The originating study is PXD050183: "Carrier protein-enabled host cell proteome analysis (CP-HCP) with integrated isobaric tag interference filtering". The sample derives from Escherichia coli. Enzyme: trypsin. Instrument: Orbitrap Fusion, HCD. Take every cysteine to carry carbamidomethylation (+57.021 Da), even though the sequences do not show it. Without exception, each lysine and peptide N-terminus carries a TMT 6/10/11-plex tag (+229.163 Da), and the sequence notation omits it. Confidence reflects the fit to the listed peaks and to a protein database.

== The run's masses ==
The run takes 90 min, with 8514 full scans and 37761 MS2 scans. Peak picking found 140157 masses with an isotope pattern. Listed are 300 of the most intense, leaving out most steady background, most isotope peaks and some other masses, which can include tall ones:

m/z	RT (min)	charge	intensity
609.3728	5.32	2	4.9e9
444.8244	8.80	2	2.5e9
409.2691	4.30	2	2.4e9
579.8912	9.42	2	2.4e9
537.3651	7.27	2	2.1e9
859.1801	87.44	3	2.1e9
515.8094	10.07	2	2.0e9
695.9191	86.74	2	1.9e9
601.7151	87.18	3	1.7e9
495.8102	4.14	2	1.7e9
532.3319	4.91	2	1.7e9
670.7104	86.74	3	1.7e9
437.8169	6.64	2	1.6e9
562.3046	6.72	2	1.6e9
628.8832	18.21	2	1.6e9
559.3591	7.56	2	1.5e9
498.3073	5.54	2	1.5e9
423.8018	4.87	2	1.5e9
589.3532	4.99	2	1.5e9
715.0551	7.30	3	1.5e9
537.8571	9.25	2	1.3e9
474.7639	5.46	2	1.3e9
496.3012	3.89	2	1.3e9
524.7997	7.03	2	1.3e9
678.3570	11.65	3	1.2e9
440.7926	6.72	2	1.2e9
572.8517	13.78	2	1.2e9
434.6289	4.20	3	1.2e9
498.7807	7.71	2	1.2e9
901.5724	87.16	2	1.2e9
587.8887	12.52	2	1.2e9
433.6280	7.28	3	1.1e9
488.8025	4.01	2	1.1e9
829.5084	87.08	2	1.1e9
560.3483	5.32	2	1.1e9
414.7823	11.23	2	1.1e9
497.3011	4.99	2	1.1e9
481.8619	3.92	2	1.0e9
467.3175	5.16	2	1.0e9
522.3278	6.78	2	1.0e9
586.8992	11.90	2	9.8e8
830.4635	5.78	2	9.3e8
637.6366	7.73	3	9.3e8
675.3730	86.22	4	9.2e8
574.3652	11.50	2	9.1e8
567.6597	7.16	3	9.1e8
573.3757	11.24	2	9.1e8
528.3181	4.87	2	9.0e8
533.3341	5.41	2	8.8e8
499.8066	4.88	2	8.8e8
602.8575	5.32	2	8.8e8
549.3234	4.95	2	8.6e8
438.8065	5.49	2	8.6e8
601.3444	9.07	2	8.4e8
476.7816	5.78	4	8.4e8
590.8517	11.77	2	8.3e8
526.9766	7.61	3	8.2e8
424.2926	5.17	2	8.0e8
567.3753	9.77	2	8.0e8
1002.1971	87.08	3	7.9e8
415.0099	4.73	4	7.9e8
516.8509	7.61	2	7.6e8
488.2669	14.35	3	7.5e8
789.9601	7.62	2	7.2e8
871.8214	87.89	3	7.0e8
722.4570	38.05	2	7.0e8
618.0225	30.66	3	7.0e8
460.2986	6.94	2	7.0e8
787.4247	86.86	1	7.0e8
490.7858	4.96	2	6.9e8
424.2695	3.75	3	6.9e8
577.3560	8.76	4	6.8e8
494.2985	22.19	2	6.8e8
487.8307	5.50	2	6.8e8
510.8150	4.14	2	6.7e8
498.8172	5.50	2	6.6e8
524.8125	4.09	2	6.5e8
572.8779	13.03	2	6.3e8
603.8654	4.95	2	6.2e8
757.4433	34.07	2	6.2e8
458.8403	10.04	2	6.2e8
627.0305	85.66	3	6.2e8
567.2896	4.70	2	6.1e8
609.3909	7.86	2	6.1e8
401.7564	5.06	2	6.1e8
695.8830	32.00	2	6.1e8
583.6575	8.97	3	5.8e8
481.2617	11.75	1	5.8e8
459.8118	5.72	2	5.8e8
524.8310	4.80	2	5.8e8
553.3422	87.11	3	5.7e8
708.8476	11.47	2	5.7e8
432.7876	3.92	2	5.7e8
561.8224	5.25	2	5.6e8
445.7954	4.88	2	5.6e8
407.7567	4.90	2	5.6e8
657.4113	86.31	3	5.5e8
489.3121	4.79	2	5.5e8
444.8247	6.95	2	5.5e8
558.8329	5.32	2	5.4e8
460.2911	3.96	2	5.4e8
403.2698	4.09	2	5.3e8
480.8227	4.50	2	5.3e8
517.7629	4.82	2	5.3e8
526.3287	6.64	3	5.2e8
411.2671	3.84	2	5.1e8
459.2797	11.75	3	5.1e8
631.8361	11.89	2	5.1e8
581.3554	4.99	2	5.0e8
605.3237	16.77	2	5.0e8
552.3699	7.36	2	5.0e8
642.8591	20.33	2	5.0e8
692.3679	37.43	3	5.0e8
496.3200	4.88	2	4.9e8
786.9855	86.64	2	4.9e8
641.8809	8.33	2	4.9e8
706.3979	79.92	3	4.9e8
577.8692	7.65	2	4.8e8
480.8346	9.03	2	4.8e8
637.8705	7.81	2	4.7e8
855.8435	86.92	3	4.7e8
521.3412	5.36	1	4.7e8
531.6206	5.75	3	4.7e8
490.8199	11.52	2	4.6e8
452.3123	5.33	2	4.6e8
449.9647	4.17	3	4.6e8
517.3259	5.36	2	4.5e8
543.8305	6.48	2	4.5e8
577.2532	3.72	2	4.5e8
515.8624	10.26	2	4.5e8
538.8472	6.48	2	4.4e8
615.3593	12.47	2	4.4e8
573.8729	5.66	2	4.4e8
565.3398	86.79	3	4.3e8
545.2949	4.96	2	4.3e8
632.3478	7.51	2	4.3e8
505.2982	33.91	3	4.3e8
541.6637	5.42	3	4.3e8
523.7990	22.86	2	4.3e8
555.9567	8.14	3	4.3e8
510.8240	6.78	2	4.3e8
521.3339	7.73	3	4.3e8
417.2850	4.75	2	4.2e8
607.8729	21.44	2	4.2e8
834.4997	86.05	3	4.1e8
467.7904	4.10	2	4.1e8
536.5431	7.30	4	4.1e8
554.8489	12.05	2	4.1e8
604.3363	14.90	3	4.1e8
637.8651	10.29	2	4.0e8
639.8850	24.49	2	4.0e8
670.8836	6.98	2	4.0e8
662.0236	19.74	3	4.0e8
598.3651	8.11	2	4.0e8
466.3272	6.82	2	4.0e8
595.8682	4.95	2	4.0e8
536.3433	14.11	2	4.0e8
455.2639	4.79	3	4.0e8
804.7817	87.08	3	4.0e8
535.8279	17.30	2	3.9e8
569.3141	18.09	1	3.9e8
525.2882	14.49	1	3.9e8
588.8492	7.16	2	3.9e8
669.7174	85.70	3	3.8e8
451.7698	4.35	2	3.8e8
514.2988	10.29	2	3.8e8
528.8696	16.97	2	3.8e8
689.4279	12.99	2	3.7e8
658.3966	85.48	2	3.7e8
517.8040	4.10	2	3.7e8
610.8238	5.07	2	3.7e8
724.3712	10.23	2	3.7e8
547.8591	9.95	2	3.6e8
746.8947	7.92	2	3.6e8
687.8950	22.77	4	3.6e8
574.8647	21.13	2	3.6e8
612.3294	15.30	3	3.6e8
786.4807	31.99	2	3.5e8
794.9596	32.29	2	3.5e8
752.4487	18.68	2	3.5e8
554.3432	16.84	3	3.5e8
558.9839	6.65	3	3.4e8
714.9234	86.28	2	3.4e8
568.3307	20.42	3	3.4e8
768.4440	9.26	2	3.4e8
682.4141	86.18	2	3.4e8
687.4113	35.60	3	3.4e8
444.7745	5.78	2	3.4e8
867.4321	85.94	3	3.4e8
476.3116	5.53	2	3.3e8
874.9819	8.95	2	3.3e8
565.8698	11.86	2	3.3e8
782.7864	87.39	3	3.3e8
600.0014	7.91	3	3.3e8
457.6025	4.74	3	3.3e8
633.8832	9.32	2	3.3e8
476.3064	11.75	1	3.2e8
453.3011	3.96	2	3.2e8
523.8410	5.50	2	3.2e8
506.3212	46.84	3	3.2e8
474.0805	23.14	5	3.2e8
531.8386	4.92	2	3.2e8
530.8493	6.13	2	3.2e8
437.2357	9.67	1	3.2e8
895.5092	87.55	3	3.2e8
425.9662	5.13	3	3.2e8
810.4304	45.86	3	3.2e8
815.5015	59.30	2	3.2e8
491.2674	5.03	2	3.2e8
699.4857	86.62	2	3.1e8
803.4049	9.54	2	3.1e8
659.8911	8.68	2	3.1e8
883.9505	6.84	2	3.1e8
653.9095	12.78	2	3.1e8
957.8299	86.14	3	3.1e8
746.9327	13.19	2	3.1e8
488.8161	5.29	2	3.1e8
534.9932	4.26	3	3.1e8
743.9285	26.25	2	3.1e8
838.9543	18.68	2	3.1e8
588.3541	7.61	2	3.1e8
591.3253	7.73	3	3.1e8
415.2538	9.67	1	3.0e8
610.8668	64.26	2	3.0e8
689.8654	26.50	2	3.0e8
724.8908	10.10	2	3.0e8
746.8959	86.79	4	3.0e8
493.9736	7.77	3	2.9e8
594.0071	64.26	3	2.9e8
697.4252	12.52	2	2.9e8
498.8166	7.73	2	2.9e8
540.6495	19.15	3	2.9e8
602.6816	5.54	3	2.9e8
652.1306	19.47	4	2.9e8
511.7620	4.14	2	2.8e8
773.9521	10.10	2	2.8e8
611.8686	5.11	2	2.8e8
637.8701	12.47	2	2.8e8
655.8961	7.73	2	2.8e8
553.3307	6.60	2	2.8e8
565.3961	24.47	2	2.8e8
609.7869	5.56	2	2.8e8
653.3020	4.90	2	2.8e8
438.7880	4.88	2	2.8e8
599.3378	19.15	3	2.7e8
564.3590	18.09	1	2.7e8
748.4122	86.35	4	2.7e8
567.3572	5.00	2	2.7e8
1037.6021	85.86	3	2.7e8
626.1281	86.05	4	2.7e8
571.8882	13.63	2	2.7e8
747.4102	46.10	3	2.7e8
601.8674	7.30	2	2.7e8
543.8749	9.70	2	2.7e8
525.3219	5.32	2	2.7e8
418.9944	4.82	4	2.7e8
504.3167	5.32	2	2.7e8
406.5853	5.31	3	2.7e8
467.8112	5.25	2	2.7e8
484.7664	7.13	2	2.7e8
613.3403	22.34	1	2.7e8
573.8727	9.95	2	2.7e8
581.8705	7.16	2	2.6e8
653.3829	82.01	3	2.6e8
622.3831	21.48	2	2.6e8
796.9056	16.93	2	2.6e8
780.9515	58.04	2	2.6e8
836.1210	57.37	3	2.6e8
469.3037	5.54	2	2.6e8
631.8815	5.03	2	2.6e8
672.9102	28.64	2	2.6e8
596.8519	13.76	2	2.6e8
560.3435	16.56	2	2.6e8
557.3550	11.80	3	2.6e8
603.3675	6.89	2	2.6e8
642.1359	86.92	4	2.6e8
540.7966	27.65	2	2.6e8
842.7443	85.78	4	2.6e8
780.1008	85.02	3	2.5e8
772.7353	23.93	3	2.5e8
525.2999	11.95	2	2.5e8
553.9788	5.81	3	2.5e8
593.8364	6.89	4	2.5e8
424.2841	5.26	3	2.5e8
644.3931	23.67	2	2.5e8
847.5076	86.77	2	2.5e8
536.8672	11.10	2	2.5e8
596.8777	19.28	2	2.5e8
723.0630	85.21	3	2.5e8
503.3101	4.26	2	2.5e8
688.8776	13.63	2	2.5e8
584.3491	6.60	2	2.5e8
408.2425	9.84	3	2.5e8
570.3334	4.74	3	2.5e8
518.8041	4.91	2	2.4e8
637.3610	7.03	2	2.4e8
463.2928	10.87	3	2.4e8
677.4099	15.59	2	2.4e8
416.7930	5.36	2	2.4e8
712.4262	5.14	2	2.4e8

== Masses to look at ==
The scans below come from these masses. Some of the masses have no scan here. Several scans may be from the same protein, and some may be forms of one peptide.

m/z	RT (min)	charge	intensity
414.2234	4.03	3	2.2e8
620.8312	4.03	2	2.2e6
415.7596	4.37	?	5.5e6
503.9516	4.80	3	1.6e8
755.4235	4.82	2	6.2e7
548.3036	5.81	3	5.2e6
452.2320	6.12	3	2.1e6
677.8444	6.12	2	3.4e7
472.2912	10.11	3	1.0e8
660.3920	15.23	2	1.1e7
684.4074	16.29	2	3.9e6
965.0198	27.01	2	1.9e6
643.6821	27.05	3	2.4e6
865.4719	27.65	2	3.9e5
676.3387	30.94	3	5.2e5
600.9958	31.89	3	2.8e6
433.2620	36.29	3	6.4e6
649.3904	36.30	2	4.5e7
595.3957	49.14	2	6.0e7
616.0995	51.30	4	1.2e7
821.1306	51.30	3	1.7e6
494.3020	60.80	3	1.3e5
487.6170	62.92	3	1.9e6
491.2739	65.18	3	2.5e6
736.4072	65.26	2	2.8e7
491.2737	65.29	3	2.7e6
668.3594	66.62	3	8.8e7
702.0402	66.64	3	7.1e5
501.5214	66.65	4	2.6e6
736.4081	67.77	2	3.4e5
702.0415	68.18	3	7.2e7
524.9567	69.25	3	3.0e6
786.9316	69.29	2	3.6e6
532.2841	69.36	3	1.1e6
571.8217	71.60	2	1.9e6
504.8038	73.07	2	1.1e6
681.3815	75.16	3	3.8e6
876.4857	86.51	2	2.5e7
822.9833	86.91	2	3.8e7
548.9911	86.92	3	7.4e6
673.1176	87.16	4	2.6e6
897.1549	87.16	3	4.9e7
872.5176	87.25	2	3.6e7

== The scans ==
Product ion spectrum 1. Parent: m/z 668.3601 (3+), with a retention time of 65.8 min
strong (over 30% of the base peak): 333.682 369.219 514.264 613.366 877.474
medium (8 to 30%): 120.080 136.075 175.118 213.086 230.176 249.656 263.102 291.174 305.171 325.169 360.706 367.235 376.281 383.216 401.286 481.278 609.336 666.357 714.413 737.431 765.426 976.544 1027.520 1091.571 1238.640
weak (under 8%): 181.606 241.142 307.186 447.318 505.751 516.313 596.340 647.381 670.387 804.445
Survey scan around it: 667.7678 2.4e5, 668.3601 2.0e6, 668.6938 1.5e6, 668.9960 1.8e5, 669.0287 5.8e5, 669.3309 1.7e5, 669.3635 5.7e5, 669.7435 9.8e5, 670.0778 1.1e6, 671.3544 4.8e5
Labelled peaks: 120.080 -> imm F; 136.075 -> imm Y; 175.118 -> y1; 213.086 -> internal-PD; 241.142 -> b2(2+); 249.656 -> y4-H2O(2+); 263.102 -> internal-FD; 305.171 -> b3(2+); 307.186 -> y5(2+); 325.169 -> b4-NH3(2+); 333.682 -> b4(2+); 367.235 -> b1; 383.216 -> b5(2+); 401.286 -> y3; 481.278 -> b2; 505.751 -> b7-NH3(2+); 514.264 -> b7(2+); 516.313 -> y4; 596.340 -> y5-NH3; 609.336 -> b3; 613.366 -> y5; 666.357 -> b4; 714.413 -> y6; 737.431 -> a5; 765.426 -> b5; 877.474 -> y7; 976.544 -> y8; 1027.520 -> b7; 1091.571 -> y9; 1238.640 -> y10
Peptide matches:
- HNQGVFDVYTPDILR (secure, 99%)

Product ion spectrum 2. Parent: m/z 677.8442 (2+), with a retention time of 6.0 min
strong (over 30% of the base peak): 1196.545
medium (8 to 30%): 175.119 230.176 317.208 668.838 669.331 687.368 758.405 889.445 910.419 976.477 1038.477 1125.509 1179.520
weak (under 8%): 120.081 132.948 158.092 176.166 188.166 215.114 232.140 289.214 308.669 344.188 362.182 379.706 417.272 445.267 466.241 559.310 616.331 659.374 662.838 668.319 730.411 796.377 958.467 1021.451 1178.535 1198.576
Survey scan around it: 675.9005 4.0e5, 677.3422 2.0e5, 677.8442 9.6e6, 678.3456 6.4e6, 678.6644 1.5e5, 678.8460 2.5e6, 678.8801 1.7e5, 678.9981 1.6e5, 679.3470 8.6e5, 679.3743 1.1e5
Labelled peaks: 120.081 -> imm F; 158.092 -> y1-NH3; 175.119 -> y1; 215.114 -> y2-NH3; 232.140 -> y2; 289.214 -> a1; 317.208 -> b1; 362.182 -> y3-NH3; 417.272 -> a2; 445.267 -> b2; 466.241 -> y4; 559.310 -> b3; 616.331 -> b4; 659.374 -> a5; 668.319 -> y6; 668.838 -> precursor-H2O(2+); 669.331 -> precursor-NH3(2+); 687.368 -> b5; 730.411 -> a6; 758.405 -> b6; 796.377 -> y8; 889.445 -> b7; 910.419 -> y9; 958.467 -> b8-H2O; 976.477 -> b8; 1021.451 -> y10-NH3; 1038.477 -> y10
Peptide matches:
- SQNGAAMSFGR (secure, 99%)

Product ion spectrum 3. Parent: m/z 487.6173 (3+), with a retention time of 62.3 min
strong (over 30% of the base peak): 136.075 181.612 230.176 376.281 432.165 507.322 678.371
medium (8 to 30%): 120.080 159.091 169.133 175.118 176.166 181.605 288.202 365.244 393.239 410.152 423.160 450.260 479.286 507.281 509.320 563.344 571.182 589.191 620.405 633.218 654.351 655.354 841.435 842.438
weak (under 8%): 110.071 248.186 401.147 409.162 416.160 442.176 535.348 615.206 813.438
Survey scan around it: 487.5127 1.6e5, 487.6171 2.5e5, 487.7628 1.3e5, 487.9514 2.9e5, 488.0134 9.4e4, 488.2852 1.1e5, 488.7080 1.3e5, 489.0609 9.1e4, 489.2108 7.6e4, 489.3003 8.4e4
Labelled peaks: 136.075 -> imm Y; 365.244 -> a1; 376.281 -> y1; 393.239 -> b1; 450.260 -> b2; 507.322 -> y2; 535.348 -> a3; 563.344 -> b3; 620.405 -> y3; 678.371 -> b4; 813.438 -> a5; 841.435 -> b5
Peptide matches:
- YGIDYLMK (secure, 99%)

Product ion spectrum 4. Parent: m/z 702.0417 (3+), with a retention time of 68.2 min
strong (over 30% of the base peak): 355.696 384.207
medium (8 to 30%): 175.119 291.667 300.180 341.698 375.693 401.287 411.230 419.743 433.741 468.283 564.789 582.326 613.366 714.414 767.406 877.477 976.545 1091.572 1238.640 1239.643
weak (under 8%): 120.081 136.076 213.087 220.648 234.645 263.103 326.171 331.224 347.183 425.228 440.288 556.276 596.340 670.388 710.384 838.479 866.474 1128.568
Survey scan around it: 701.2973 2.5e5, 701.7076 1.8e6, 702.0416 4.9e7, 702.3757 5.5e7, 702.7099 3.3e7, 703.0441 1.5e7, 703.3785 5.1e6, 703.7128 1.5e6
Relative to scan 1, this peptide measures about 101.04 Da heavier. The peaks in common include that scan's y1, y3, y5, y6, y7, y8, y9 and y10. Shifted by that mass, divided by the ion's charge: that scan's b1 to 468.283 (b2 here), b2 to 582.326 (b3 here), b2(2+) to 291.667 (b3(2+) here), b3 to 710.384 (b4 here), b3(2+) to 355.696 (b4(2+) here).
Labelled peaks: 120.081 -> imm F; 136.076 -> imm Y; 175.119 -> y1; 213.087 -> internal-PD; 234.645 -> b2(2+); 263.103 -> internal-FD; 291.667 -> b3(2+); 326.171 -> internal-PDI; 331.224 -> b1; 347.183 -> b4-NH3(2+); 355.696 -> b4(2+); 375.693 -> b5-NH3(2+); 384.207 -> b5(2+); 401.287 -> y3; 425.228 -> b6-NH3(2+); 433.741 -> b6(2+); 440.288 -> a2; 468.283 -> b2; 556.276 -> b8-NH3(2+); 564.789 -> b8(2+); 582.326 -> b3; 596.340 -> y5-NH3; 613.366 -> y5; 710.384 -> b4; 714.414 -> y6; 767.406 -> b5; 838.479 -> a6; 866.474 -> b6; 877.477 -> y7; 976.545 -> y8; 1091.572 -> y9; 1128.568 -> b8; 1238.640 -> y10; 1239.643 -> y10+i
Peptide matches:
- THNQGVFDVYTPDILR (secure, 99%)

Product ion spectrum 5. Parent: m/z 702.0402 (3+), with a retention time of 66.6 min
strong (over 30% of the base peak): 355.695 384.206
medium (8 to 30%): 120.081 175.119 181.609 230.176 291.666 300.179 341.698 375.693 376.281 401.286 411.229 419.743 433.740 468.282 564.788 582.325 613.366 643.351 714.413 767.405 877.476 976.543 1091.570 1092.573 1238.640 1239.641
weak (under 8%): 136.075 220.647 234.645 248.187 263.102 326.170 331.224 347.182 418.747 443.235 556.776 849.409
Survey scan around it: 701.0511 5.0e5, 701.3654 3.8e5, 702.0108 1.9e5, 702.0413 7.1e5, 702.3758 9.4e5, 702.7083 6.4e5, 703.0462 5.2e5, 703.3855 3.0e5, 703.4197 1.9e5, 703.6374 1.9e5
Same precursor as scan 4, but 2 min earlier. Shared peaks include that scan's y1, y3, y5, y6, y7, y8, y9 and y10.
Labelled peaks: 120.081 -> imm F; 136.075 -> imm Y; 175.119 -> y1; 234.645 -> b2(2+); 263.102 -> internal-FD; 291.666 -> b3(2+); 326.170 -> internal-PDI; 331.224 -> b1; 347.182 -> b4-NH3(2+); 355.695 -> b4(2+); 375.693 -> b5-NH3(2+); 384.206 -> b5(2+); 401.286 -> y3; 433.740 -> b6(2+); 468.282 -> b2; 564.788 -> b8(2+); 582.325 -> b3; 613.366 -> y5; 714.413 -> y6; 767.405 -> b5; 877.476 -> y7; 976.543 -> y8; 1091.570 -> y9; 1092.573 -> y9+i; 1238.640 -> y10
Peptide matches:
- THNQGVFDVYTPDILR (secure, 99%)

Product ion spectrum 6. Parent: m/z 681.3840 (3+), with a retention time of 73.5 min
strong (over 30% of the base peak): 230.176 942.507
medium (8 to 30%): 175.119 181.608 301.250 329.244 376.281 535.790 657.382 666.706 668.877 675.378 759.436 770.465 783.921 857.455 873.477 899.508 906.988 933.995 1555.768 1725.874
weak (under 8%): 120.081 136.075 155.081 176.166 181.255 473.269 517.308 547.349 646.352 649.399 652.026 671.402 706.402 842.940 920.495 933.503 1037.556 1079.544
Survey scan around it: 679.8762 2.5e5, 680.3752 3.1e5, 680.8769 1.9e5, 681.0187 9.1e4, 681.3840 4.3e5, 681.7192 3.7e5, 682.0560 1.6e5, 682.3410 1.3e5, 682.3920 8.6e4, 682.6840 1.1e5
Labelled peaks: 175.119 -> y1; 517.308 -> y4; 646.352 -> y5; 657.382 -> b4; 675.378 -> precursor-H2O(3+); 759.436 -> y6; 770.465 -> b5; 873.477 -> y7; 899.508 -> b6
Peptide matches:
- LQADLENGVNLEQTIR (secure, 99%)

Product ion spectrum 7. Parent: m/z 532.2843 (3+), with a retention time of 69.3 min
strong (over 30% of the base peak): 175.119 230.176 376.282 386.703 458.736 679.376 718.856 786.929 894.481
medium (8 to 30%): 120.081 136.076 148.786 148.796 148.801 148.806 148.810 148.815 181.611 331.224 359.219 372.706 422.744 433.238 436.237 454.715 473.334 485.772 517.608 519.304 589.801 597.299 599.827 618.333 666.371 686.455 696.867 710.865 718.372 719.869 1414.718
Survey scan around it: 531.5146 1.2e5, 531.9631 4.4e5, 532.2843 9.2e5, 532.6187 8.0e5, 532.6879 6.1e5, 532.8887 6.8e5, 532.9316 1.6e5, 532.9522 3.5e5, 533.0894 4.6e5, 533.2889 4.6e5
Labelled peaks: 120.081 -> imm F; 136.076 -> imm Y; 175.119 -> y1; 331.224 -> b1; 519.304 -> b3; 666.371 -> b4; 679.376 -> y5
Peptide matches:
- TSTFLDVYIER with a sodium ion in place of a proton (+21.982 Da) (unlocalised) (probable, 90%)

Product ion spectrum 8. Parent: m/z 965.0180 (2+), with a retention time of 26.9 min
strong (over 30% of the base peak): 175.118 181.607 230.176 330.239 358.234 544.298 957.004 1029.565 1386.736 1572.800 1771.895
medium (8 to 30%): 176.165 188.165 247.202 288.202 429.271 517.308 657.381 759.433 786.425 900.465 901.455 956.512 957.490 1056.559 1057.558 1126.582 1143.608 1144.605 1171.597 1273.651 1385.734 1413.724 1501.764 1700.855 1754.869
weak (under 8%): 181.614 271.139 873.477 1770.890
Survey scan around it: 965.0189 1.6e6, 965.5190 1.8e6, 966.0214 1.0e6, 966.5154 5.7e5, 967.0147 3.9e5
Compared with scan 6, this peptide measures about 113.11 Da lighter. Recurring here: that scan's y1, y4, y6 and y7.
Labelled peaks: 175.118 -> y1; 271.139 -> internal-NGV; 288.202 -> y2; 330.239 -> a1; 358.234 -> b1; 429.271 -> b2; 517.308 -> y4; 544.298 -> b3; 657.381 -> b4; 759.433 -> y6; 786.425 -> b5; 873.477 -> y7; 900.465 -> b6; 956.512 -> precursor-NH3(2+); 957.490 -> b7; 1029.565 -> y9; 1056.559 -> b8; 1126.582 -> y10-NH3; 1143.608 -> y10; 1385.734 -> y12
Peptide matches:
- QADLENGVNLEQTIR (secure, 99%)

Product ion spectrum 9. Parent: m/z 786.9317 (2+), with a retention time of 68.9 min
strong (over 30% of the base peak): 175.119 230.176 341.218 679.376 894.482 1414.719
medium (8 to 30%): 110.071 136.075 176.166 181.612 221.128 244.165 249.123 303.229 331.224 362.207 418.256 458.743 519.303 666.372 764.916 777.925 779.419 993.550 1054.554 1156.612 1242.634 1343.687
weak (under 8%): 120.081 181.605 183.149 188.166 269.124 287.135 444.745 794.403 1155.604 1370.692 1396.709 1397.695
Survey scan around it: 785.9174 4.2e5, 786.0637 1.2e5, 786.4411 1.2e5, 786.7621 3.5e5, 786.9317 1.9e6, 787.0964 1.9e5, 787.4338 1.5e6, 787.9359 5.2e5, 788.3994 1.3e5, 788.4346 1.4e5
Relative to scan 7, this peptide measures about 21.98 Da lighter. Recurring here: scan 7's b1, b3, b4, y1 and y5.
Labelled peaks: 120.081 -> imm F; 136.075 -> imm Y; 175.119 -> y1; 221.128 -> internal-TF-CO; 249.123 -> internal-TF; 287.135 -> y2-NH3; 303.229 -> a1; 331.224 -> b1; 362.207 -> internal-TFL; 418.256 -> b2; 519.303 -> b3; 666.372 -> b4; 679.376 -> y5; 777.925 -> precursor-H2O(2+); 794.403 -> y6; 894.482 -> b6; 993.550 -> b7; 1054.554 -> y8; 1155.604 -> y9; 1156.612 -> b8; 1242.634 -> y10
Peptide matches:
- TSTFLDVYIER (secure, 99%)

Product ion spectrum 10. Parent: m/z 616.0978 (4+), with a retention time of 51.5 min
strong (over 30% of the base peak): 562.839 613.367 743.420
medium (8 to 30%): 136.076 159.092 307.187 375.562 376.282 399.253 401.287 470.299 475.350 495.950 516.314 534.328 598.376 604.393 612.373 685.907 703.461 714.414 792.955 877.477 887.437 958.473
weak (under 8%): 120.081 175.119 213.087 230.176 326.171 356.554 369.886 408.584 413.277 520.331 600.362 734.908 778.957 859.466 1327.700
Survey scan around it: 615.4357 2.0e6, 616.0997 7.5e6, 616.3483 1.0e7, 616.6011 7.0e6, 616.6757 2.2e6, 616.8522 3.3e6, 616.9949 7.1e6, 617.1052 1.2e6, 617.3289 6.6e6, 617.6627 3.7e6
Compared with scan 4, this peptide measures about 357.26 Da heavier. The peaks in common include that scan's y1, y3, y5, y6 and y7. Shifted by that mass, divided by the ion's charge: scan 4's b2(2+) to 413.277 (b3(2+) here), b3(2+) to 470.299 (b4(2+) here), b4(2+) to 534.328 (b5(2+) here), b5(2+) to 562.839 (b6(2+) here), b6(2+) to 612.373 (b7(2+) here).
Labelled peaks: 120.081 -> imm F; 136.076 -> imm Y; 175.119 -> y1; 213.087 -> internal-PD; 307.187 -> y5(2+); 326.171 -> internal-PDI; 356.554 -> b5(3+); 375.562 -> b6(3+); 401.287 -> y3; 408.584 -> b7(3+); 413.277 -> b3(2+); 470.299 -> b4(2+); 495.950 -> b9(3+); 516.314 -> y4; 534.328 -> b5(2+); 562.839 -> b6(2+); 612.373 -> b7(2+); 613.367 -> y5; 685.907 -> b8(2+); 714.414 -> y6; 734.908 -> b9-NH3(2+); 743.420 -> b9(2+); 792.955 -> b10(2+); 859.466 -> y7-H2O; 877.477 -> y7; 887.437 -> y15(2+)
Peptide matches:
- KTHNQGVFDVYTPDILR (secure, 99%)

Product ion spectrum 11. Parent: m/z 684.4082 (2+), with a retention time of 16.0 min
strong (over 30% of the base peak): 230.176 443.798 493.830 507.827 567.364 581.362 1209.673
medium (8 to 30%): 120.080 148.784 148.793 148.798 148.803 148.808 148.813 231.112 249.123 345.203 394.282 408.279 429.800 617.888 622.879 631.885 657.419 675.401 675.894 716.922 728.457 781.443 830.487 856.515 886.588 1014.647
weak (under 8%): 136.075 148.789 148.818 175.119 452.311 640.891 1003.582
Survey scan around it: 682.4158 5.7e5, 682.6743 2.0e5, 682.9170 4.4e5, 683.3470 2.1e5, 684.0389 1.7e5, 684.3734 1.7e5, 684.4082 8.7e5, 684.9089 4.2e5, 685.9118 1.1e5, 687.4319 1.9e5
Labelled peaks: 120.080 -> imm F; 345.203 -> b1; 443.798 -> b4(2+); 507.827 -> b5(2+); 581.362 -> b6(2+); 622.879 -> b7-H2O(2+); 631.885 -> b7(2+); 675.401 -> precursor-H2O(2+); 675.894 -> precursor-NH3(2+); 886.588 -> b4; 1014.647 -> b5
Peptide matches:
- DKLAQFTS (probable, 95%)

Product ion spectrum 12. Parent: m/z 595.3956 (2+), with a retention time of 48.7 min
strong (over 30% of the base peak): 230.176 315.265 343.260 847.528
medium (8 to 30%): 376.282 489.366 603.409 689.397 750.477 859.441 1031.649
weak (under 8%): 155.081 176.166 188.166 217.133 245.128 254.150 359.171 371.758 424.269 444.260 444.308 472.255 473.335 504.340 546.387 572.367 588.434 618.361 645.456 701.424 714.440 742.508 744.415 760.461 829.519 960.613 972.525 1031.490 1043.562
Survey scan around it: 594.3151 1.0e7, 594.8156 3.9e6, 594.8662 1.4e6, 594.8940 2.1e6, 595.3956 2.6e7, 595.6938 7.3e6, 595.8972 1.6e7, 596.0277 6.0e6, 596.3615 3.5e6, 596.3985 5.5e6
Labelled peaks: 315.265 -> a1; 343.260 -> b1; 376.282 -> y1; 424.269 -> y6(2+); 489.366 -> y2; 546.387 -> y3; 603.409 -> y4; 701.424 -> b5; 750.477 -> y5; 847.528 -> y6
Peptide matches:
- IPFGGIK (secure, 99%)

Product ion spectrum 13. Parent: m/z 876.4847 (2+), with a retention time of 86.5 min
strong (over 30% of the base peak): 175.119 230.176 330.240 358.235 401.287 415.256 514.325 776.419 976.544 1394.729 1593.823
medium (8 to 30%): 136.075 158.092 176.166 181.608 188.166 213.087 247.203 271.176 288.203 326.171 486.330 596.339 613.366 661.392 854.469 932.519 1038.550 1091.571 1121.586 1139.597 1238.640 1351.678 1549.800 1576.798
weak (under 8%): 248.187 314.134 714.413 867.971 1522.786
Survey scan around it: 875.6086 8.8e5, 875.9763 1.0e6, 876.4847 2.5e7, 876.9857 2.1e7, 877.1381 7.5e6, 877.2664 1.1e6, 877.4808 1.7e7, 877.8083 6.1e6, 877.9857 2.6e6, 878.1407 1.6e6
Relative to scan 1, this peptide measures about 251.10 Da lighter. Shared peaks include that scan's y1, y3, y5, y6, y8, y9 and y10. Moved by the same mass: scan 1's b7 to 776.419 (b5 here).
Labelled peaks: 136.075 -> imm Y; 158.092 -> y1-NH3; 175.119 -> y1; 213.087 -> internal-PD; 271.176 -> y2-NH3; 288.203 -> y2; 314.134 -> internal-TPD; 326.171 -> internal-PDI; 401.287 -> y3; 596.339 -> y5-NH3; 613.366 -> y5; 661.392 -> b4; 714.413 -> y6; 776.419 -> b5; 867.971 -> precursor-NH3(2+); 976.544 -> y8; 1038.550 -> b7; 1091.571 -> y9; 1121.586 -> b8-H2O; 1139.597 -> b8; 1238.640 -> y10; 1351.678 -> b10; 1394.729 -> y12
Peptide matches:
- QGVFDVYTPDILR (secure, 99%)

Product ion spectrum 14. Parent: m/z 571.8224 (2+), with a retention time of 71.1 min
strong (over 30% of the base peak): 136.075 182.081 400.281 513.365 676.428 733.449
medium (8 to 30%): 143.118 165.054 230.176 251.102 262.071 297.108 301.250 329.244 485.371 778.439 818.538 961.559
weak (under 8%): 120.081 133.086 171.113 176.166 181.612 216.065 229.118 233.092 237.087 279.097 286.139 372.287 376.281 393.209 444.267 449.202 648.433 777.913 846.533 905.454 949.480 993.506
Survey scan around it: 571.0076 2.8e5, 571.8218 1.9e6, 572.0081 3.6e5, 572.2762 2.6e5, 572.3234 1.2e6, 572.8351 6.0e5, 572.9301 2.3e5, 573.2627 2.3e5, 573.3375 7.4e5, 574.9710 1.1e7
Labelled peaks: 136.075 -> imm Y; 143.118 -> internal-GI-CO; 171.113 -> internal-GI; 182.081 -> y1; 229.118 -> internal-ID; 279.097 -> y2-H2O; 286.139 -> internal-GID; 297.108 -> y2; 301.250 -> a1; 329.244 -> b1; 372.287 -> a2; 400.281 -> b2; 449.202 -> y4-H2O; 485.371 -> a3; 513.365 -> b3; 648.433 -> a4; 676.428 -> b4; 733.449 -> b5; 818.538 -> a6; 846.533 -> b6; 961.559 -> b7
Peptide matches:
- VALYGIDY (secure, 99%)

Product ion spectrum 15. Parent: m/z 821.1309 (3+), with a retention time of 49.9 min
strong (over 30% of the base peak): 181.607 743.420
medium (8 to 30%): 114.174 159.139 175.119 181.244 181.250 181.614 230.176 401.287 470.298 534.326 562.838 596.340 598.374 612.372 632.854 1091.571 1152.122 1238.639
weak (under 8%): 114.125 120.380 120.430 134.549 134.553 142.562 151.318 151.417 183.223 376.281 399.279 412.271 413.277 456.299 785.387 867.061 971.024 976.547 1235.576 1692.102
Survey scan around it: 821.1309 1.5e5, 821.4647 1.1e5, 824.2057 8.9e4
The same neutral mass as scan 10, at another charge, but 2 min earlier. Recurring here: that scan's b3(2+), b4(2+), b5(2+), b6(2+), b7(2+), b9(2+), y1 and y3.
Labelled peaks: 175.119 -> y1; 401.287 -> y3; 413.277 -> b3(2+); 470.298 -> b4(2+); 534.326 -> b5(2+); 562.838 -> b6(2+); 596.340 -> y5-NH3; 612.372 -> b7(2+); 743.420 -> b9(2+); 976.547 -> y8; 1091.571 -> y9; 1238.639 -> y10
Peptide matches:
- KTHNQGVFDVYTPDILR (secure, 99%)

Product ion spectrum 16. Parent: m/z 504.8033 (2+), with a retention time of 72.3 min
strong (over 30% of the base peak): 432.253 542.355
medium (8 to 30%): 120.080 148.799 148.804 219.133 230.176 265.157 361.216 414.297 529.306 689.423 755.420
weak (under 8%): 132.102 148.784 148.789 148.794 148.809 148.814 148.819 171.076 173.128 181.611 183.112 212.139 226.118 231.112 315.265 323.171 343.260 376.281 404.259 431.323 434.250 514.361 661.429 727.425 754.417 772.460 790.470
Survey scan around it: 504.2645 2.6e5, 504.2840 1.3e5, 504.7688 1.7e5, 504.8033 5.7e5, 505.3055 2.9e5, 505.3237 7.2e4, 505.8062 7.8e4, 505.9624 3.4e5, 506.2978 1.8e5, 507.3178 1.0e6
Labelled peaks: 120.080 -> imm F; 132.102 -> y1; 219.133 -> y2; 315.265 -> a1; 343.260 -> b1; 414.297 -> b2; 514.361 -> a3; 542.355 -> b3; 661.429 -> a4; 689.423 -> b4; 772.460 -> b5-H2O; 790.470 -> b5
Peptide matches:
- LAQFTSL (secure, 99%)

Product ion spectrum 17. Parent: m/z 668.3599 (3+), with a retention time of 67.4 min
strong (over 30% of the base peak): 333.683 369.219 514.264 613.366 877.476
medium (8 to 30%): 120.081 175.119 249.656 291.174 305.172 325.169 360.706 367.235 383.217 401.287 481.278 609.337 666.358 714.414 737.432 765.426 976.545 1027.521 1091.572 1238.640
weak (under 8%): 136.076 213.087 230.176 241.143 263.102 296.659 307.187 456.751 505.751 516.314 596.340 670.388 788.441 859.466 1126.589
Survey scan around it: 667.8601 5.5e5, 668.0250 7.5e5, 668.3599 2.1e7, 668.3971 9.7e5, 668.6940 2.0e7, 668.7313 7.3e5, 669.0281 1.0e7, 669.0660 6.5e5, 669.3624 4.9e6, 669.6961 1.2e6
Same precursor as scan 1, but 2 min later. Recurring here: scan 1's y4, y5, y5(2+), y6, y7, y8, y9 and y10.
Labelled peaks: 120.081 -> imm F; 136.076 -> imm Y; 175.119 -> y1; 213.087 -> internal-PD; 241.143 -> b2(2+); 249.656 -> y4-H2O(2+); 263.102 -> internal-FD; 296.659 -> b3-NH3(2+); 305.172 -> b3(2+); 307.187 -> y5(2+); 325.169 -> b4-NH3(2+); 333.683 -> b4(2+); 367.235 -> b1; 383.217 -> b5(2+); 401.287 -> y3; 456.751 -> b6(2+); 481.278 -> b2; 505.751 -> b7-NH3(2+); 514.264 -> b7(2+); 516.314 -> y4; 596.340 -> y5-NH3; 609.337 -> b3; 613.366 -> y5; 666.358 -> b4; 714.414 -> y6; 737.432 -> a5; 765.426 -> b5; 859.466 -> y7-H2O; 877.476 -> y7; 976.545 -> y8; 1027.521 -> b7; 1091.572 -> y9; 1126.589 -> b8; 1238.640 -> y10
Peptide matches:
- HNQGVFDVYTPDILR (secure, 99%)

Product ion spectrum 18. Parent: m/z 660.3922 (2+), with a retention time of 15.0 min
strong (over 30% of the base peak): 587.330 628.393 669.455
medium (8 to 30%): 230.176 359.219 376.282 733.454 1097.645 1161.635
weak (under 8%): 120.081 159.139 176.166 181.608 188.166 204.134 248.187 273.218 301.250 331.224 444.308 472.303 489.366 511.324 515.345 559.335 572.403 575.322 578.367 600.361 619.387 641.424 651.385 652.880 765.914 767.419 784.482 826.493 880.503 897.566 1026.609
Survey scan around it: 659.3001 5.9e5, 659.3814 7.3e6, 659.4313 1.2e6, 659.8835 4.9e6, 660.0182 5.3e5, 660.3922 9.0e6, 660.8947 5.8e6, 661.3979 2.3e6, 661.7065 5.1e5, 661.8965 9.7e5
Labelled peaks: 331.224 -> a1; 359.219 -> b1; 376.282 -> y1; 444.308 -> a2; 472.303 -> b2; 489.366 -> y2; 559.335 -> a3; 572.403 -> y3-CH4SO; 587.330 -> b3; 619.387 -> y3-NH3; 628.393 -> precursor-CH4SO(2+); 651.385 -> precursor-H2O(2+); 669.455 -> y4-CH4SO; 733.454 -> y4; 767.419 -> b5-CH4SO; 784.482 -> y5-CH4SO; 880.503 -> b6-CH4SO; 897.566 -> y6-CH4SO
Peptide matches:
- ELDPM[Oxidation]IK (probable, 95%)

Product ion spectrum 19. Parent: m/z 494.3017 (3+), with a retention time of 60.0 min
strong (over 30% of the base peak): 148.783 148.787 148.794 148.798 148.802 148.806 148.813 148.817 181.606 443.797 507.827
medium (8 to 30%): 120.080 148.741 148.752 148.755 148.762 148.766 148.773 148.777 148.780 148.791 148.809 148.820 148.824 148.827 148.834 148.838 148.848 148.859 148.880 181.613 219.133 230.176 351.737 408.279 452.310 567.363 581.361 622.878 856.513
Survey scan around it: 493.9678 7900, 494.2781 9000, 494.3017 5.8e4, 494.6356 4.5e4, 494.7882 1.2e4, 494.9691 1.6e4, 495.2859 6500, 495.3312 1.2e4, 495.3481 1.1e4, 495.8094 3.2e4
Compared with scan 11, the neutral mass is about 113.08 Da heavier. Shared peaks include that scan's b4(2+), b5(2+) and b6(2+).
Labelled peaks: 120.080 -> imm F; 219.133 -> y2; 351.737 -> b2(2+); 408.279 -> b3(2+); 443.797 -> b4(2+); 507.827 -> b5(2+); 581.361 -> b6(2+); 622.878 -> b7-H2O(2+)
Peptide matches:
- DKLAQFTSL (secure, 99%)

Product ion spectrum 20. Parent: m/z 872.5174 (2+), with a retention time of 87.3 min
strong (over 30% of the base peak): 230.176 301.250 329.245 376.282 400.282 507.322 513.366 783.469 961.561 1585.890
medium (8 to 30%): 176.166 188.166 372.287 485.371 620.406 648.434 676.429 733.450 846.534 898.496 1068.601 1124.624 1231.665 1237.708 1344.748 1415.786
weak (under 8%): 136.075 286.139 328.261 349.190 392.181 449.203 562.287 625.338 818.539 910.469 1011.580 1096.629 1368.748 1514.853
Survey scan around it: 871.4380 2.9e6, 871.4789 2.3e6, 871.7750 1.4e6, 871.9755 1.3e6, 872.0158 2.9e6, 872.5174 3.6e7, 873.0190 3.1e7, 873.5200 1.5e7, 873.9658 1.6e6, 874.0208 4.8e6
Relative to scan 3, the neutral mass is about 283.19 Da heavier. Shared peaks include that scan's y1, y2 and y3. Moved by the same mass: that scan's b1 to 676.429 (b4 here), b2 to 733.450 (b5 here), b3 to 846.534 (b6 here), b4 to 961.561 (b7 here), b5 to 1124.624 (b8 here).
Labelled peaks: 136.075 -> imm Y; 286.139 -> internal-GID; 301.250 -> a1; 329.245 -> b1; 372.287 -> a2; 376.282 -> y1; 392.181 -> internal-IDY; 400.282 -> b2; 449.203 -> internal-YGID; 485.371 -> a3; 507.322 -> y2; 513.366 -> b3; 620.406 -> y3; 648.434 -> a4; 676.429 -> b4; 733.450 -> b5; 783.469 -> y4; 818.539 -> a6; 846.534 -> b6; 898.496 -> y5; 961.561 -> b7; 1011.580 -> y6; 1068.601 -> y7; 1096.629 -> a8; 1124.624 -> b8; 1231.665 -> y8; 1237.708 -> b9; 1344.748 -> y9; 1368.748 -> b10; 1415.786 -> y10
Peptide matches:
- VALYGIDYLMK (secure, 99%)

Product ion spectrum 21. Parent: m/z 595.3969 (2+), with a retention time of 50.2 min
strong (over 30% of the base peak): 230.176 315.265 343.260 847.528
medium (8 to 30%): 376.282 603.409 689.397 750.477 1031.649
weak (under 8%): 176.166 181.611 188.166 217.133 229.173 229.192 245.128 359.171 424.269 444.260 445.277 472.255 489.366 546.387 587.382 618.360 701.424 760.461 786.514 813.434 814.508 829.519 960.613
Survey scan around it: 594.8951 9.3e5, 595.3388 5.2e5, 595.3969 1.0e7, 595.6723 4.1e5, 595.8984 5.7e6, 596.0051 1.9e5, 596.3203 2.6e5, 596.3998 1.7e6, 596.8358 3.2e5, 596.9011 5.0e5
The same precursor as scan 12, but 2 min later. Recurring here: that scan's b5, y1, y2, y3, y4, y5, y6 and y6(2+).
Labelled peaks: 315.265 -> a1; 343.260 -> b1; 376.282 -> y1; 424.269 -> y6(2+); 489.366 -> y2; 546.387 -> y3; 587.382 -> b3; 603.409 -> y4; 701.424 -> b5; 750.477 -> y5; 786.514 -> a6; 814.508 -> b6; 847.528 -> y6
Peptide matches:
- IPFGGIK (secure, 99%)

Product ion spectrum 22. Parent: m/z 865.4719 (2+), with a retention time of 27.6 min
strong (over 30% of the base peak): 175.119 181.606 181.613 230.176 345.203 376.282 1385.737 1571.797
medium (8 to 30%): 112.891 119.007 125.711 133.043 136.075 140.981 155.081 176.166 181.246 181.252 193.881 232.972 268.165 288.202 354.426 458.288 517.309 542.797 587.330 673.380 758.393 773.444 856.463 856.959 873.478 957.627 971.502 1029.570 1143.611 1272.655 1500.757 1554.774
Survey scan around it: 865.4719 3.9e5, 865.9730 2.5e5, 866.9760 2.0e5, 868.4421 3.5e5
Against scan 8, this peptide measures about 199.09 Da lighter. Shared peaks include scan 8's y1, y2, y4, y7, y9, y10 and y12. Moved by the same mass: scan 8's b5 to 587.330 (b3 here), b7 to 758.393 (b5 here).
Labelled peaks: 175.119 -> y1; 288.202 -> y2; 517.309 -> y4; 587.330 -> b3; 758.393 -> b5; 856.463 -> precursor-H2O(2+); 856.959 -> precursor-NH3(2+); 873.478 -> y7; 971.502 -> b7; 1029.570 -> y9; 1143.611 -> y10; 1272.655 -> y11; 1385.737 -> y12
Peptide matches:
- DLENGVNLEQTIR (secure, 99%)

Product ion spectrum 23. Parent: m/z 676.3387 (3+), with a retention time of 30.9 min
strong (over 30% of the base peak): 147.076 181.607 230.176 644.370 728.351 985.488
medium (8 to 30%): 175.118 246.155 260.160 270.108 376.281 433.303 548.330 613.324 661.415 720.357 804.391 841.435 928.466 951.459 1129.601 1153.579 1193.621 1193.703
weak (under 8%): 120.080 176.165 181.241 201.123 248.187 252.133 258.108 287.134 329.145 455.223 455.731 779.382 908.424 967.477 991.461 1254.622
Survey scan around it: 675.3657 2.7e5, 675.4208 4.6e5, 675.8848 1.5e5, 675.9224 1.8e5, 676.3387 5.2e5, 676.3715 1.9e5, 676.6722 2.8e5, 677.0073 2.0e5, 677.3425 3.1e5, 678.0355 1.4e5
Labelled peaks: 147.076 -> y1; 201.123 -> internal-IS; 258.108 -> internal-QE; 260.160 -> y2; 287.134 -> internal-ATN; 329.145 -> internal-AQE; 613.324 -> b3; 728.351 -> b4; 841.435 -> b5; 928.466 -> b6; 967.477 -> b7-H2O; 985.488 -> b7; 1153.579 -> b9; 1254.622 -> b10
Peptide matches:
- YGYDISGPATNAQEAIQ (secure, 99%)

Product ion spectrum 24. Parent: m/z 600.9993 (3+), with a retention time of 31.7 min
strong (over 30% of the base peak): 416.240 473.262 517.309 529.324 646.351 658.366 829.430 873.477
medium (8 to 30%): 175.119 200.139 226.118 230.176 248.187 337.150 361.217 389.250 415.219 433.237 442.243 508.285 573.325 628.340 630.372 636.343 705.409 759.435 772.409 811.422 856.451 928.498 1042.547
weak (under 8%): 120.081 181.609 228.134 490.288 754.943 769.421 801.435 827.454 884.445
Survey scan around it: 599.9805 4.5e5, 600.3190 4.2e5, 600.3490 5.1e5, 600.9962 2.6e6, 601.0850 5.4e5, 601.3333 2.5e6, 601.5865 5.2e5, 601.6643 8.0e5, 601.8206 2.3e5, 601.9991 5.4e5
Relative to scan 22, the neutral mass is about 71.05 Da heavier. The peaks in common include that scan's y1, y4 and y7. Shifted by that mass: that scan's b3 to 658.366 (b4 here), b5 to 829.430 (b6 here), b7 to 1042.547 (b8 here).
Labelled peaks: 175.119 -> y1; 200.139 -> internal-NL-CO; 228.134 -> internal-NL; 389.250 -> y3; 416.240 -> b2; 517.309 -> y4; 529.324 -> b3; 628.340 -> y5-H2O; 630.372 -> a4; 646.351 -> y5; 658.366 -> b4; 759.435 -> y6; 772.409 -> b5; 801.435 -> a6; 811.422 -> b6-H2O; 829.430 -> b6; 856.451 -> y7-NH3; 873.477 -> y7; 928.498 -> b7; 1042.547 -> b8
Peptide matches:
- ADLENGVNLEQTIR (secure, 99%)

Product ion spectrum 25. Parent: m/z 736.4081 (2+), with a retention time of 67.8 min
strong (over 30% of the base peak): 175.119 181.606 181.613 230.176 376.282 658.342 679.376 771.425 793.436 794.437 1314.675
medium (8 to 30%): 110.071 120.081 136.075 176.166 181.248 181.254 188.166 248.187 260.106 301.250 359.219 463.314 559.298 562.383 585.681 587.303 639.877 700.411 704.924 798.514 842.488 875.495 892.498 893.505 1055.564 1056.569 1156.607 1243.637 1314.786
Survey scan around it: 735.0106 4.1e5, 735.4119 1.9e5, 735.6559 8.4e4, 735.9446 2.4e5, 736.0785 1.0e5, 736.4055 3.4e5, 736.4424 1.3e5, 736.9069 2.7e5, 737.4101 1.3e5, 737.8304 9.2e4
Against scan 9, the neutral mass is about 101.05 Da lighter. Shared peaks include scan 9's y1 and y5. Moved by the same mass: that scan's b6 to 793.436 (b5 here), b7 to 892.498 (b6 here), b8 to 1055.564 (b7 here).
Labelled peaks: 120.081 -> imm F; 136.075 -> imm Y; 175.119 -> y1; 679.376 -> y5; 793.436 -> b5; 892.498 -> b6; 1055.564 -> b7
Peptide matches:
- STFLDVYIER (favoured, 70%)

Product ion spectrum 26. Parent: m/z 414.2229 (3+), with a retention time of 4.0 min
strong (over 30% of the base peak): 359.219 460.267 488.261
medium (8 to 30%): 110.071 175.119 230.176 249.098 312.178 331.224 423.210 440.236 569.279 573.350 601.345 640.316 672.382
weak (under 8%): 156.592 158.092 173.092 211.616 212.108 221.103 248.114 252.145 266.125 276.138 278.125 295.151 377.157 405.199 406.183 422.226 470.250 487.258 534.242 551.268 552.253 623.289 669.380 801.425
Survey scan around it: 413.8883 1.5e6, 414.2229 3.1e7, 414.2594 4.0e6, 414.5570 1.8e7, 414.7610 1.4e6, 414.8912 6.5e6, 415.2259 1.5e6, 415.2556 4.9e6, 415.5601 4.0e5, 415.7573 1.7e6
Labelled peaks: 110.071 -> imm H; 156.592 -> y2(2+); 158.092 -> y1-NH3; 175.119 -> y1; 212.108 -> y3-NH3(2+); 266.125 -> internal-QH; 276.138 -> y4-H2O(2+); 295.151 -> y2-NH3; 312.178 -> y2; 422.226 -> y3-H2O; 423.210 -> y3-NH3; 440.236 -> y3; 470.250 -> b2-H2O; 551.268 -> y4-H2O; 552.253 -> y4-NH3; 569.279 -> y4; 601.345 -> b3; 623.289 -> y5-NH3; 640.316 -> y5; 672.382 -> b4; 801.425 -> b5
Peptide matches:
- EEIAEQHR (secure, 99%)

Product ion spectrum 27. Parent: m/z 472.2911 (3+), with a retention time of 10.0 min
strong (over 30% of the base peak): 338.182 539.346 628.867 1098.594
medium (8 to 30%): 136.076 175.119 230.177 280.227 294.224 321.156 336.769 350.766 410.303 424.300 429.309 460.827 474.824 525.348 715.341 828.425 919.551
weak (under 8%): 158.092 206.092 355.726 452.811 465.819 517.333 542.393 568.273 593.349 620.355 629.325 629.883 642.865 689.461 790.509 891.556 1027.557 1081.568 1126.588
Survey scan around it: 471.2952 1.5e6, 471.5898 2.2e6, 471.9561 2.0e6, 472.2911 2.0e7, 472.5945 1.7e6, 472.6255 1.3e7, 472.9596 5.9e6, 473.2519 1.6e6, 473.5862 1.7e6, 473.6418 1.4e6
Labelled peaks: 136.076 -> imm Y; 158.092 -> y1-NH3; 175.119 -> y1; 321.156 -> y2-NH3; 338.182 -> y2; 568.273 -> y4; 715.341 -> y5; 828.425 -> y6
Peptide matches:
- KIFTEYR (secure, 99%)

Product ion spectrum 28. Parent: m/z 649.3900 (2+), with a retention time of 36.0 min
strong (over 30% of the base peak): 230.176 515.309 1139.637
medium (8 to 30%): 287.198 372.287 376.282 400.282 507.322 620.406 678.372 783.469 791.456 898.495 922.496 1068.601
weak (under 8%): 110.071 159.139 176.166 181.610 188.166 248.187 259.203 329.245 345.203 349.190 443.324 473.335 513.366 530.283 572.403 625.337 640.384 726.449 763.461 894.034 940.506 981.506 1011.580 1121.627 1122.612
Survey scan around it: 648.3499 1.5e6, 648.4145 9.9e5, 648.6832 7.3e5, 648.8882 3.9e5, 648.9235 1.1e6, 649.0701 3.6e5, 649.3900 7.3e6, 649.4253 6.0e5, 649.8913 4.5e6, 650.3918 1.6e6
Against scan 3, the neutral mass is about 163.06 Da lighter. Recurring here: that scan's y1, y2 and y3. Shifted by that mass: scan 3's b2 to 287.198 (b1 here), b3 to 400.282 (b2 here), b4 to 515.309 (b3 here), b5 to 678.372 (b4 here).
Labelled peaks: 259.203 -> a1; 287.198 -> b1; 372.287 -> a2; 376.282 -> y1; 400.282 -> b2; 507.322 -> y2; 515.309 -> b3; 620.406 -> y3; 640.384 -> precursor-H2O(2+); 678.372 -> b4; 763.461 -> a5; 783.469 -> y4; 791.456 -> b5; 898.495 -> y5; 922.496 -> b6; 1011.580 -> y6
Peptide matches:
- GIDYLMK (secure, 99%)

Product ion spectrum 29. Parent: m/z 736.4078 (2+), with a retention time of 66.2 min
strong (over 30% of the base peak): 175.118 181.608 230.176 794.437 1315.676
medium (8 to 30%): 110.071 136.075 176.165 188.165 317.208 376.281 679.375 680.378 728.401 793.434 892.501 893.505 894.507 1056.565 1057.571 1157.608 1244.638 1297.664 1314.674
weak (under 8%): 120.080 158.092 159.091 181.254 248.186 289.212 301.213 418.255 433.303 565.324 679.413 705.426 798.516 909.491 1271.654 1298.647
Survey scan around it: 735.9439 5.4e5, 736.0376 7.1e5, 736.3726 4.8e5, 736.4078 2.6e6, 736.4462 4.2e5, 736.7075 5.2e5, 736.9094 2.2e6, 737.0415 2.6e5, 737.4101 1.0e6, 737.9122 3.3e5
Relative to scan 9, the neutral mass is about 101.05 Da lighter. Shared peaks include scan 9's y1 and y5. Shifted by that mass: scan 9's b2 to 317.208 (b1 here), b3 to 418.255 (b2 here), b4 to 565.324 (b3 here), b6 to 793.434 (b5 here), b7 to 892.501 (b6 here).
Labelled peaks: 120.080 -> imm F; 136.075 -> imm Y; 158.092 -> y1-NH3; 175.118 -> y1; 289.212 -> a1; 317.208 -> b1; 418.255 -> b2; 565.324 -> b3; 679.375 -> y5; 793.434 -> b5; 892.501 -> b6; 1297.664 -> b9
Peptide matches:
- STFLDVYIER (secure, 99%)

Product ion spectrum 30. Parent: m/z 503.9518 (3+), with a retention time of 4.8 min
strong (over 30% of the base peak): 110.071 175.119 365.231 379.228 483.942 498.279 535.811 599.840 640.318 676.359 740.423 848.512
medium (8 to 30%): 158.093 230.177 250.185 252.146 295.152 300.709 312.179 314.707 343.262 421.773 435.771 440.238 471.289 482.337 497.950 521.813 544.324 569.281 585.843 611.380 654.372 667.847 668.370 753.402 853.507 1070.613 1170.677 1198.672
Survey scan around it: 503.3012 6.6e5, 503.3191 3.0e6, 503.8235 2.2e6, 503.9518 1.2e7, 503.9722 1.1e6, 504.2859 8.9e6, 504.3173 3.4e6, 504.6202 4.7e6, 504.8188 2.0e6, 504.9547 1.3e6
Compared with scan 26, the neutral mass is about 269.19 Da heavier. Recurring here: scan 26's y1, y2, y3, y4 and y5. Moved by the same mass: that scan's b5 to 1070.613 (b7 here).
Labelled peaks: 110.071 -> imm H; 158.093 -> y1-NH3; 175.119 -> y1; 250.185 -> b2(2+); 295.152 -> y2-NH3; 312.179 -> y2; 314.707 -> b3(2+); 343.262 -> b1; 379.228 -> b4(2+); 435.771 -> b5(2+); 440.238 -> y3; 471.289 -> b6(2+); 482.337 -> b2-NH3; 497.950 -> precursor-H2O(3+); 498.279 -> precursor-NH3(3+); 535.811 -> b7(2+); 569.281 -> y4; 599.840 -> b8(2+); 611.380 -> b3-NH3; 640.318 -> y5; 668.370 -> b9(2+); 740.423 -> b4-NH3; 753.402 -> y6; 853.507 -> b5-NH3; 1070.613 -> b7; 1170.677 -> a8; 1198.672 -> b8
Peptide matches:
- LREEIAEQHR (secure, 99%)

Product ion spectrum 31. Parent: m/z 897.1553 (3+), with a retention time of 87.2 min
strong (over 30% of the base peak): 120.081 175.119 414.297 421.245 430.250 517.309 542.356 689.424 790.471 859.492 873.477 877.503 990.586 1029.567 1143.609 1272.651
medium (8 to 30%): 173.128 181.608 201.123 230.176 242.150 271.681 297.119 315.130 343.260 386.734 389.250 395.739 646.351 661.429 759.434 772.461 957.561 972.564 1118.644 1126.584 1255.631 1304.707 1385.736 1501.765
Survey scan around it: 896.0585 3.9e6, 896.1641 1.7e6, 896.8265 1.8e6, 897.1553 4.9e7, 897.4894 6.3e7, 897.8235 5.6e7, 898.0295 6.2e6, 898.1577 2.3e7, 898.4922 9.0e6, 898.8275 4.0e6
Relative to scan 6, this peptide measures about 647.31 Da heavier. Recurring here: that scan's y1, y4, y5, y6 and y7. Shifted by that mass: scan 6's b4 to 1304.707 (b10 here).
Labelled peaks: 120.081 -> imm F; 173.128 -> internal-SL-CO; 175.119 -> y1; 201.123 -> internal-SL; 242.150 -> internal-LQ; 315.130 -> internal-QAD; 343.260 -> b1; 389.250 -> y3; 414.297 -> b2; 517.309 -> y4; 542.356 -> b3; 646.351 -> y5; 689.424 -> b4; 759.434 -> y6; 772.461 -> b5-H2O; 790.471 -> b5; 859.492 -> b6-H2O; 873.477 -> y7; 877.503 -> b6; 972.564 -> y8; 990.586 -> b7; 1029.567 -> y9; 1118.644 -> b8; 1126.584 -> y10-NH3; 1143.609 -> y10; 1255.631 -> y11-NH3; 1272.651 -> y11; 1304.707 -> b10; 1385.736 -> y12
Peptide matches:
- LAQFTSLQADLENGVNLEQTIR (secure, 99%)

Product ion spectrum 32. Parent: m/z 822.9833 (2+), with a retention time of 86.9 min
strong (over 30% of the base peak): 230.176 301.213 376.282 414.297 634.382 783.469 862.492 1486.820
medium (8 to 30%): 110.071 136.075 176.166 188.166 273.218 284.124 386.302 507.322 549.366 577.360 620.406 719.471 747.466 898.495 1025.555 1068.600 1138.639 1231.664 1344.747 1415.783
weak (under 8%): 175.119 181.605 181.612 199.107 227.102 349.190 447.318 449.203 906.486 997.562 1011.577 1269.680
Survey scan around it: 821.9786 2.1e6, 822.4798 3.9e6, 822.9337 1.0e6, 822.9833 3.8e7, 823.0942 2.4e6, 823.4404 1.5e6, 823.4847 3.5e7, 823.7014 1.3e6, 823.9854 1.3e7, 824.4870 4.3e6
Relative to scan 20, this peptide measures about 99.07 Da lighter. Recurring here: scan 20's y2, y3, y4, y5, y6, y7, y8 and y9. Shifted by that mass: scan 20's b2 to 301.213 (b1 here), b3 to 414.297 (b2 here), b4 to 577.360 (b3 here), b5 to 634.382 (b4 here), b6 to 747.466 (b5 here).
Labelled peaks: 136.075 -> imm Y; 273.218 -> a1; 301.213 -> b1; 376.282 -> y1; 386.302 -> a2; 414.297 -> b2; 449.203 -> internal-YGID; 507.322 -> y2; 549.366 -> a3; 577.360 -> b3; 620.406 -> y3; 634.382 -> b4; 719.471 -> a5; 747.466 -> b5; 783.469 -> y4; 862.492 -> b6; 898.495 -> y5; 997.562 -> a7; 1011.577 -> y6; 1025.555 -> b7; 1068.600 -> y7; 1138.639 -> b8; 1231.664 -> y8; 1269.680 -> b9; 1344.747 -> y9
Peptide matches:
- ALYGIDYLMK (secure, 99%)

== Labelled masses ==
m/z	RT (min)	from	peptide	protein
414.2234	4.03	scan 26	EEIAEQHR	pflB
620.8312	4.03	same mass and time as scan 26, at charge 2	EEIAEQHR	pflB
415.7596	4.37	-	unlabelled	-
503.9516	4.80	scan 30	LREEIAEQHR	pflB
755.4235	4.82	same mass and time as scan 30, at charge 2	LREEIAEQHR	pflB
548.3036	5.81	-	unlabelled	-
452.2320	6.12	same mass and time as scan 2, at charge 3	SQNGAAMSFGR	pflB
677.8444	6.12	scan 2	SQNGAAMSFGR	pflB
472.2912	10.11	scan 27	KIFTEYR	pflB
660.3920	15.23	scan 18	ELDPM[Oxidation]IK	pflB
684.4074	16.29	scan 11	DKLAQFTS	pflB
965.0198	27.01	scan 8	QADLENGVNLEQTIR	pflB
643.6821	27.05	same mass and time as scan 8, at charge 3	QADLENGVNLEQTIR	pflB
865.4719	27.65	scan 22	DLENGVNLEQTIR	pflB
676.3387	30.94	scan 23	YGYDISGPATNAQEAIQ	pflB
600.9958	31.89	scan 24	ADLENGVNLEQTIR	pflB
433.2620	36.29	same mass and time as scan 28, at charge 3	GIDYLMK	pflB
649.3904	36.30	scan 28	GIDYLMK	pflB
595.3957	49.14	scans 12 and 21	IPFGGIK	pflB
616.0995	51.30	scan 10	KTHNQGVFDVYTPDILR	pflB
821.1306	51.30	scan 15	KTHNQGVFDVYTPDILR	pflB
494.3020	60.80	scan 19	DKLAQFTSL	pflB
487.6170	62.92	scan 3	YGIDYLMK	pflB
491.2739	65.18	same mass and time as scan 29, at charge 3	STFLDVYIER	pflB
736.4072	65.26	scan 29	STFLDVYIER	pflB
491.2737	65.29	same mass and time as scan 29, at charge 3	STFLDVYIER	pflB
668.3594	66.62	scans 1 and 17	HNQGVFDVYTPDILR	pflB
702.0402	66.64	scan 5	THNQGVFDVYTPDILR	pflB
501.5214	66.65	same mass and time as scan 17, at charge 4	HNQGVFDVYTPDILR	pflB
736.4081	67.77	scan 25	STFLDVYIER (uncertain)	pflB, if the peptide is right
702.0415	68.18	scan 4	THNQGVFDVYTPDILR	pflB
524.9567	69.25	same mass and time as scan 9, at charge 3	TSTFLDVYIER	pflB
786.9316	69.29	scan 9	TSTFLDVYIER	pflB
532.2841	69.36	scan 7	TSTFLDVYIER with a sodium ion in place of a proton (+21.982 Da) (unlocalised)	pflB
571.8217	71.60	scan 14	VALYGIDY	pflB
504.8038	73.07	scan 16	LAQFTSL	pflB
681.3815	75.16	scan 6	LQADLENGVNLEQTIR	pflB
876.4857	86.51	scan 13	QGVFDVYTPDILR	pflB
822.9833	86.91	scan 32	ALYGIDYLMK	pflB
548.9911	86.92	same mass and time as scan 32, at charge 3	ALYGIDYLMK	pflB
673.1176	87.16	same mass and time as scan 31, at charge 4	LAQFTSLQADLENGVNLEQTIR	pflB
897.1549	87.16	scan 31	LAQFTSLQADLENGVNLEQTIR	pflB
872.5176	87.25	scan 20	VALYGIDYLMK	pflB

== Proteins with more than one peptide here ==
- Scans 1, 2, 3, 4, 5, 6, 7, 8, 9, 10, 11, 12, 13, 14, 15, 16, 17, 18, 19, 20, 21, 22, 23, 24, 26, 27, 28, 29, 30, 31 and 32: 26 peptides of Formate acetyltransferase 1 (pflB, P09373). These scans cover residues 111-117, 129-159, 185-229, 241-257 and 269-290 of its 760 residues. Scan 25 may belong here too.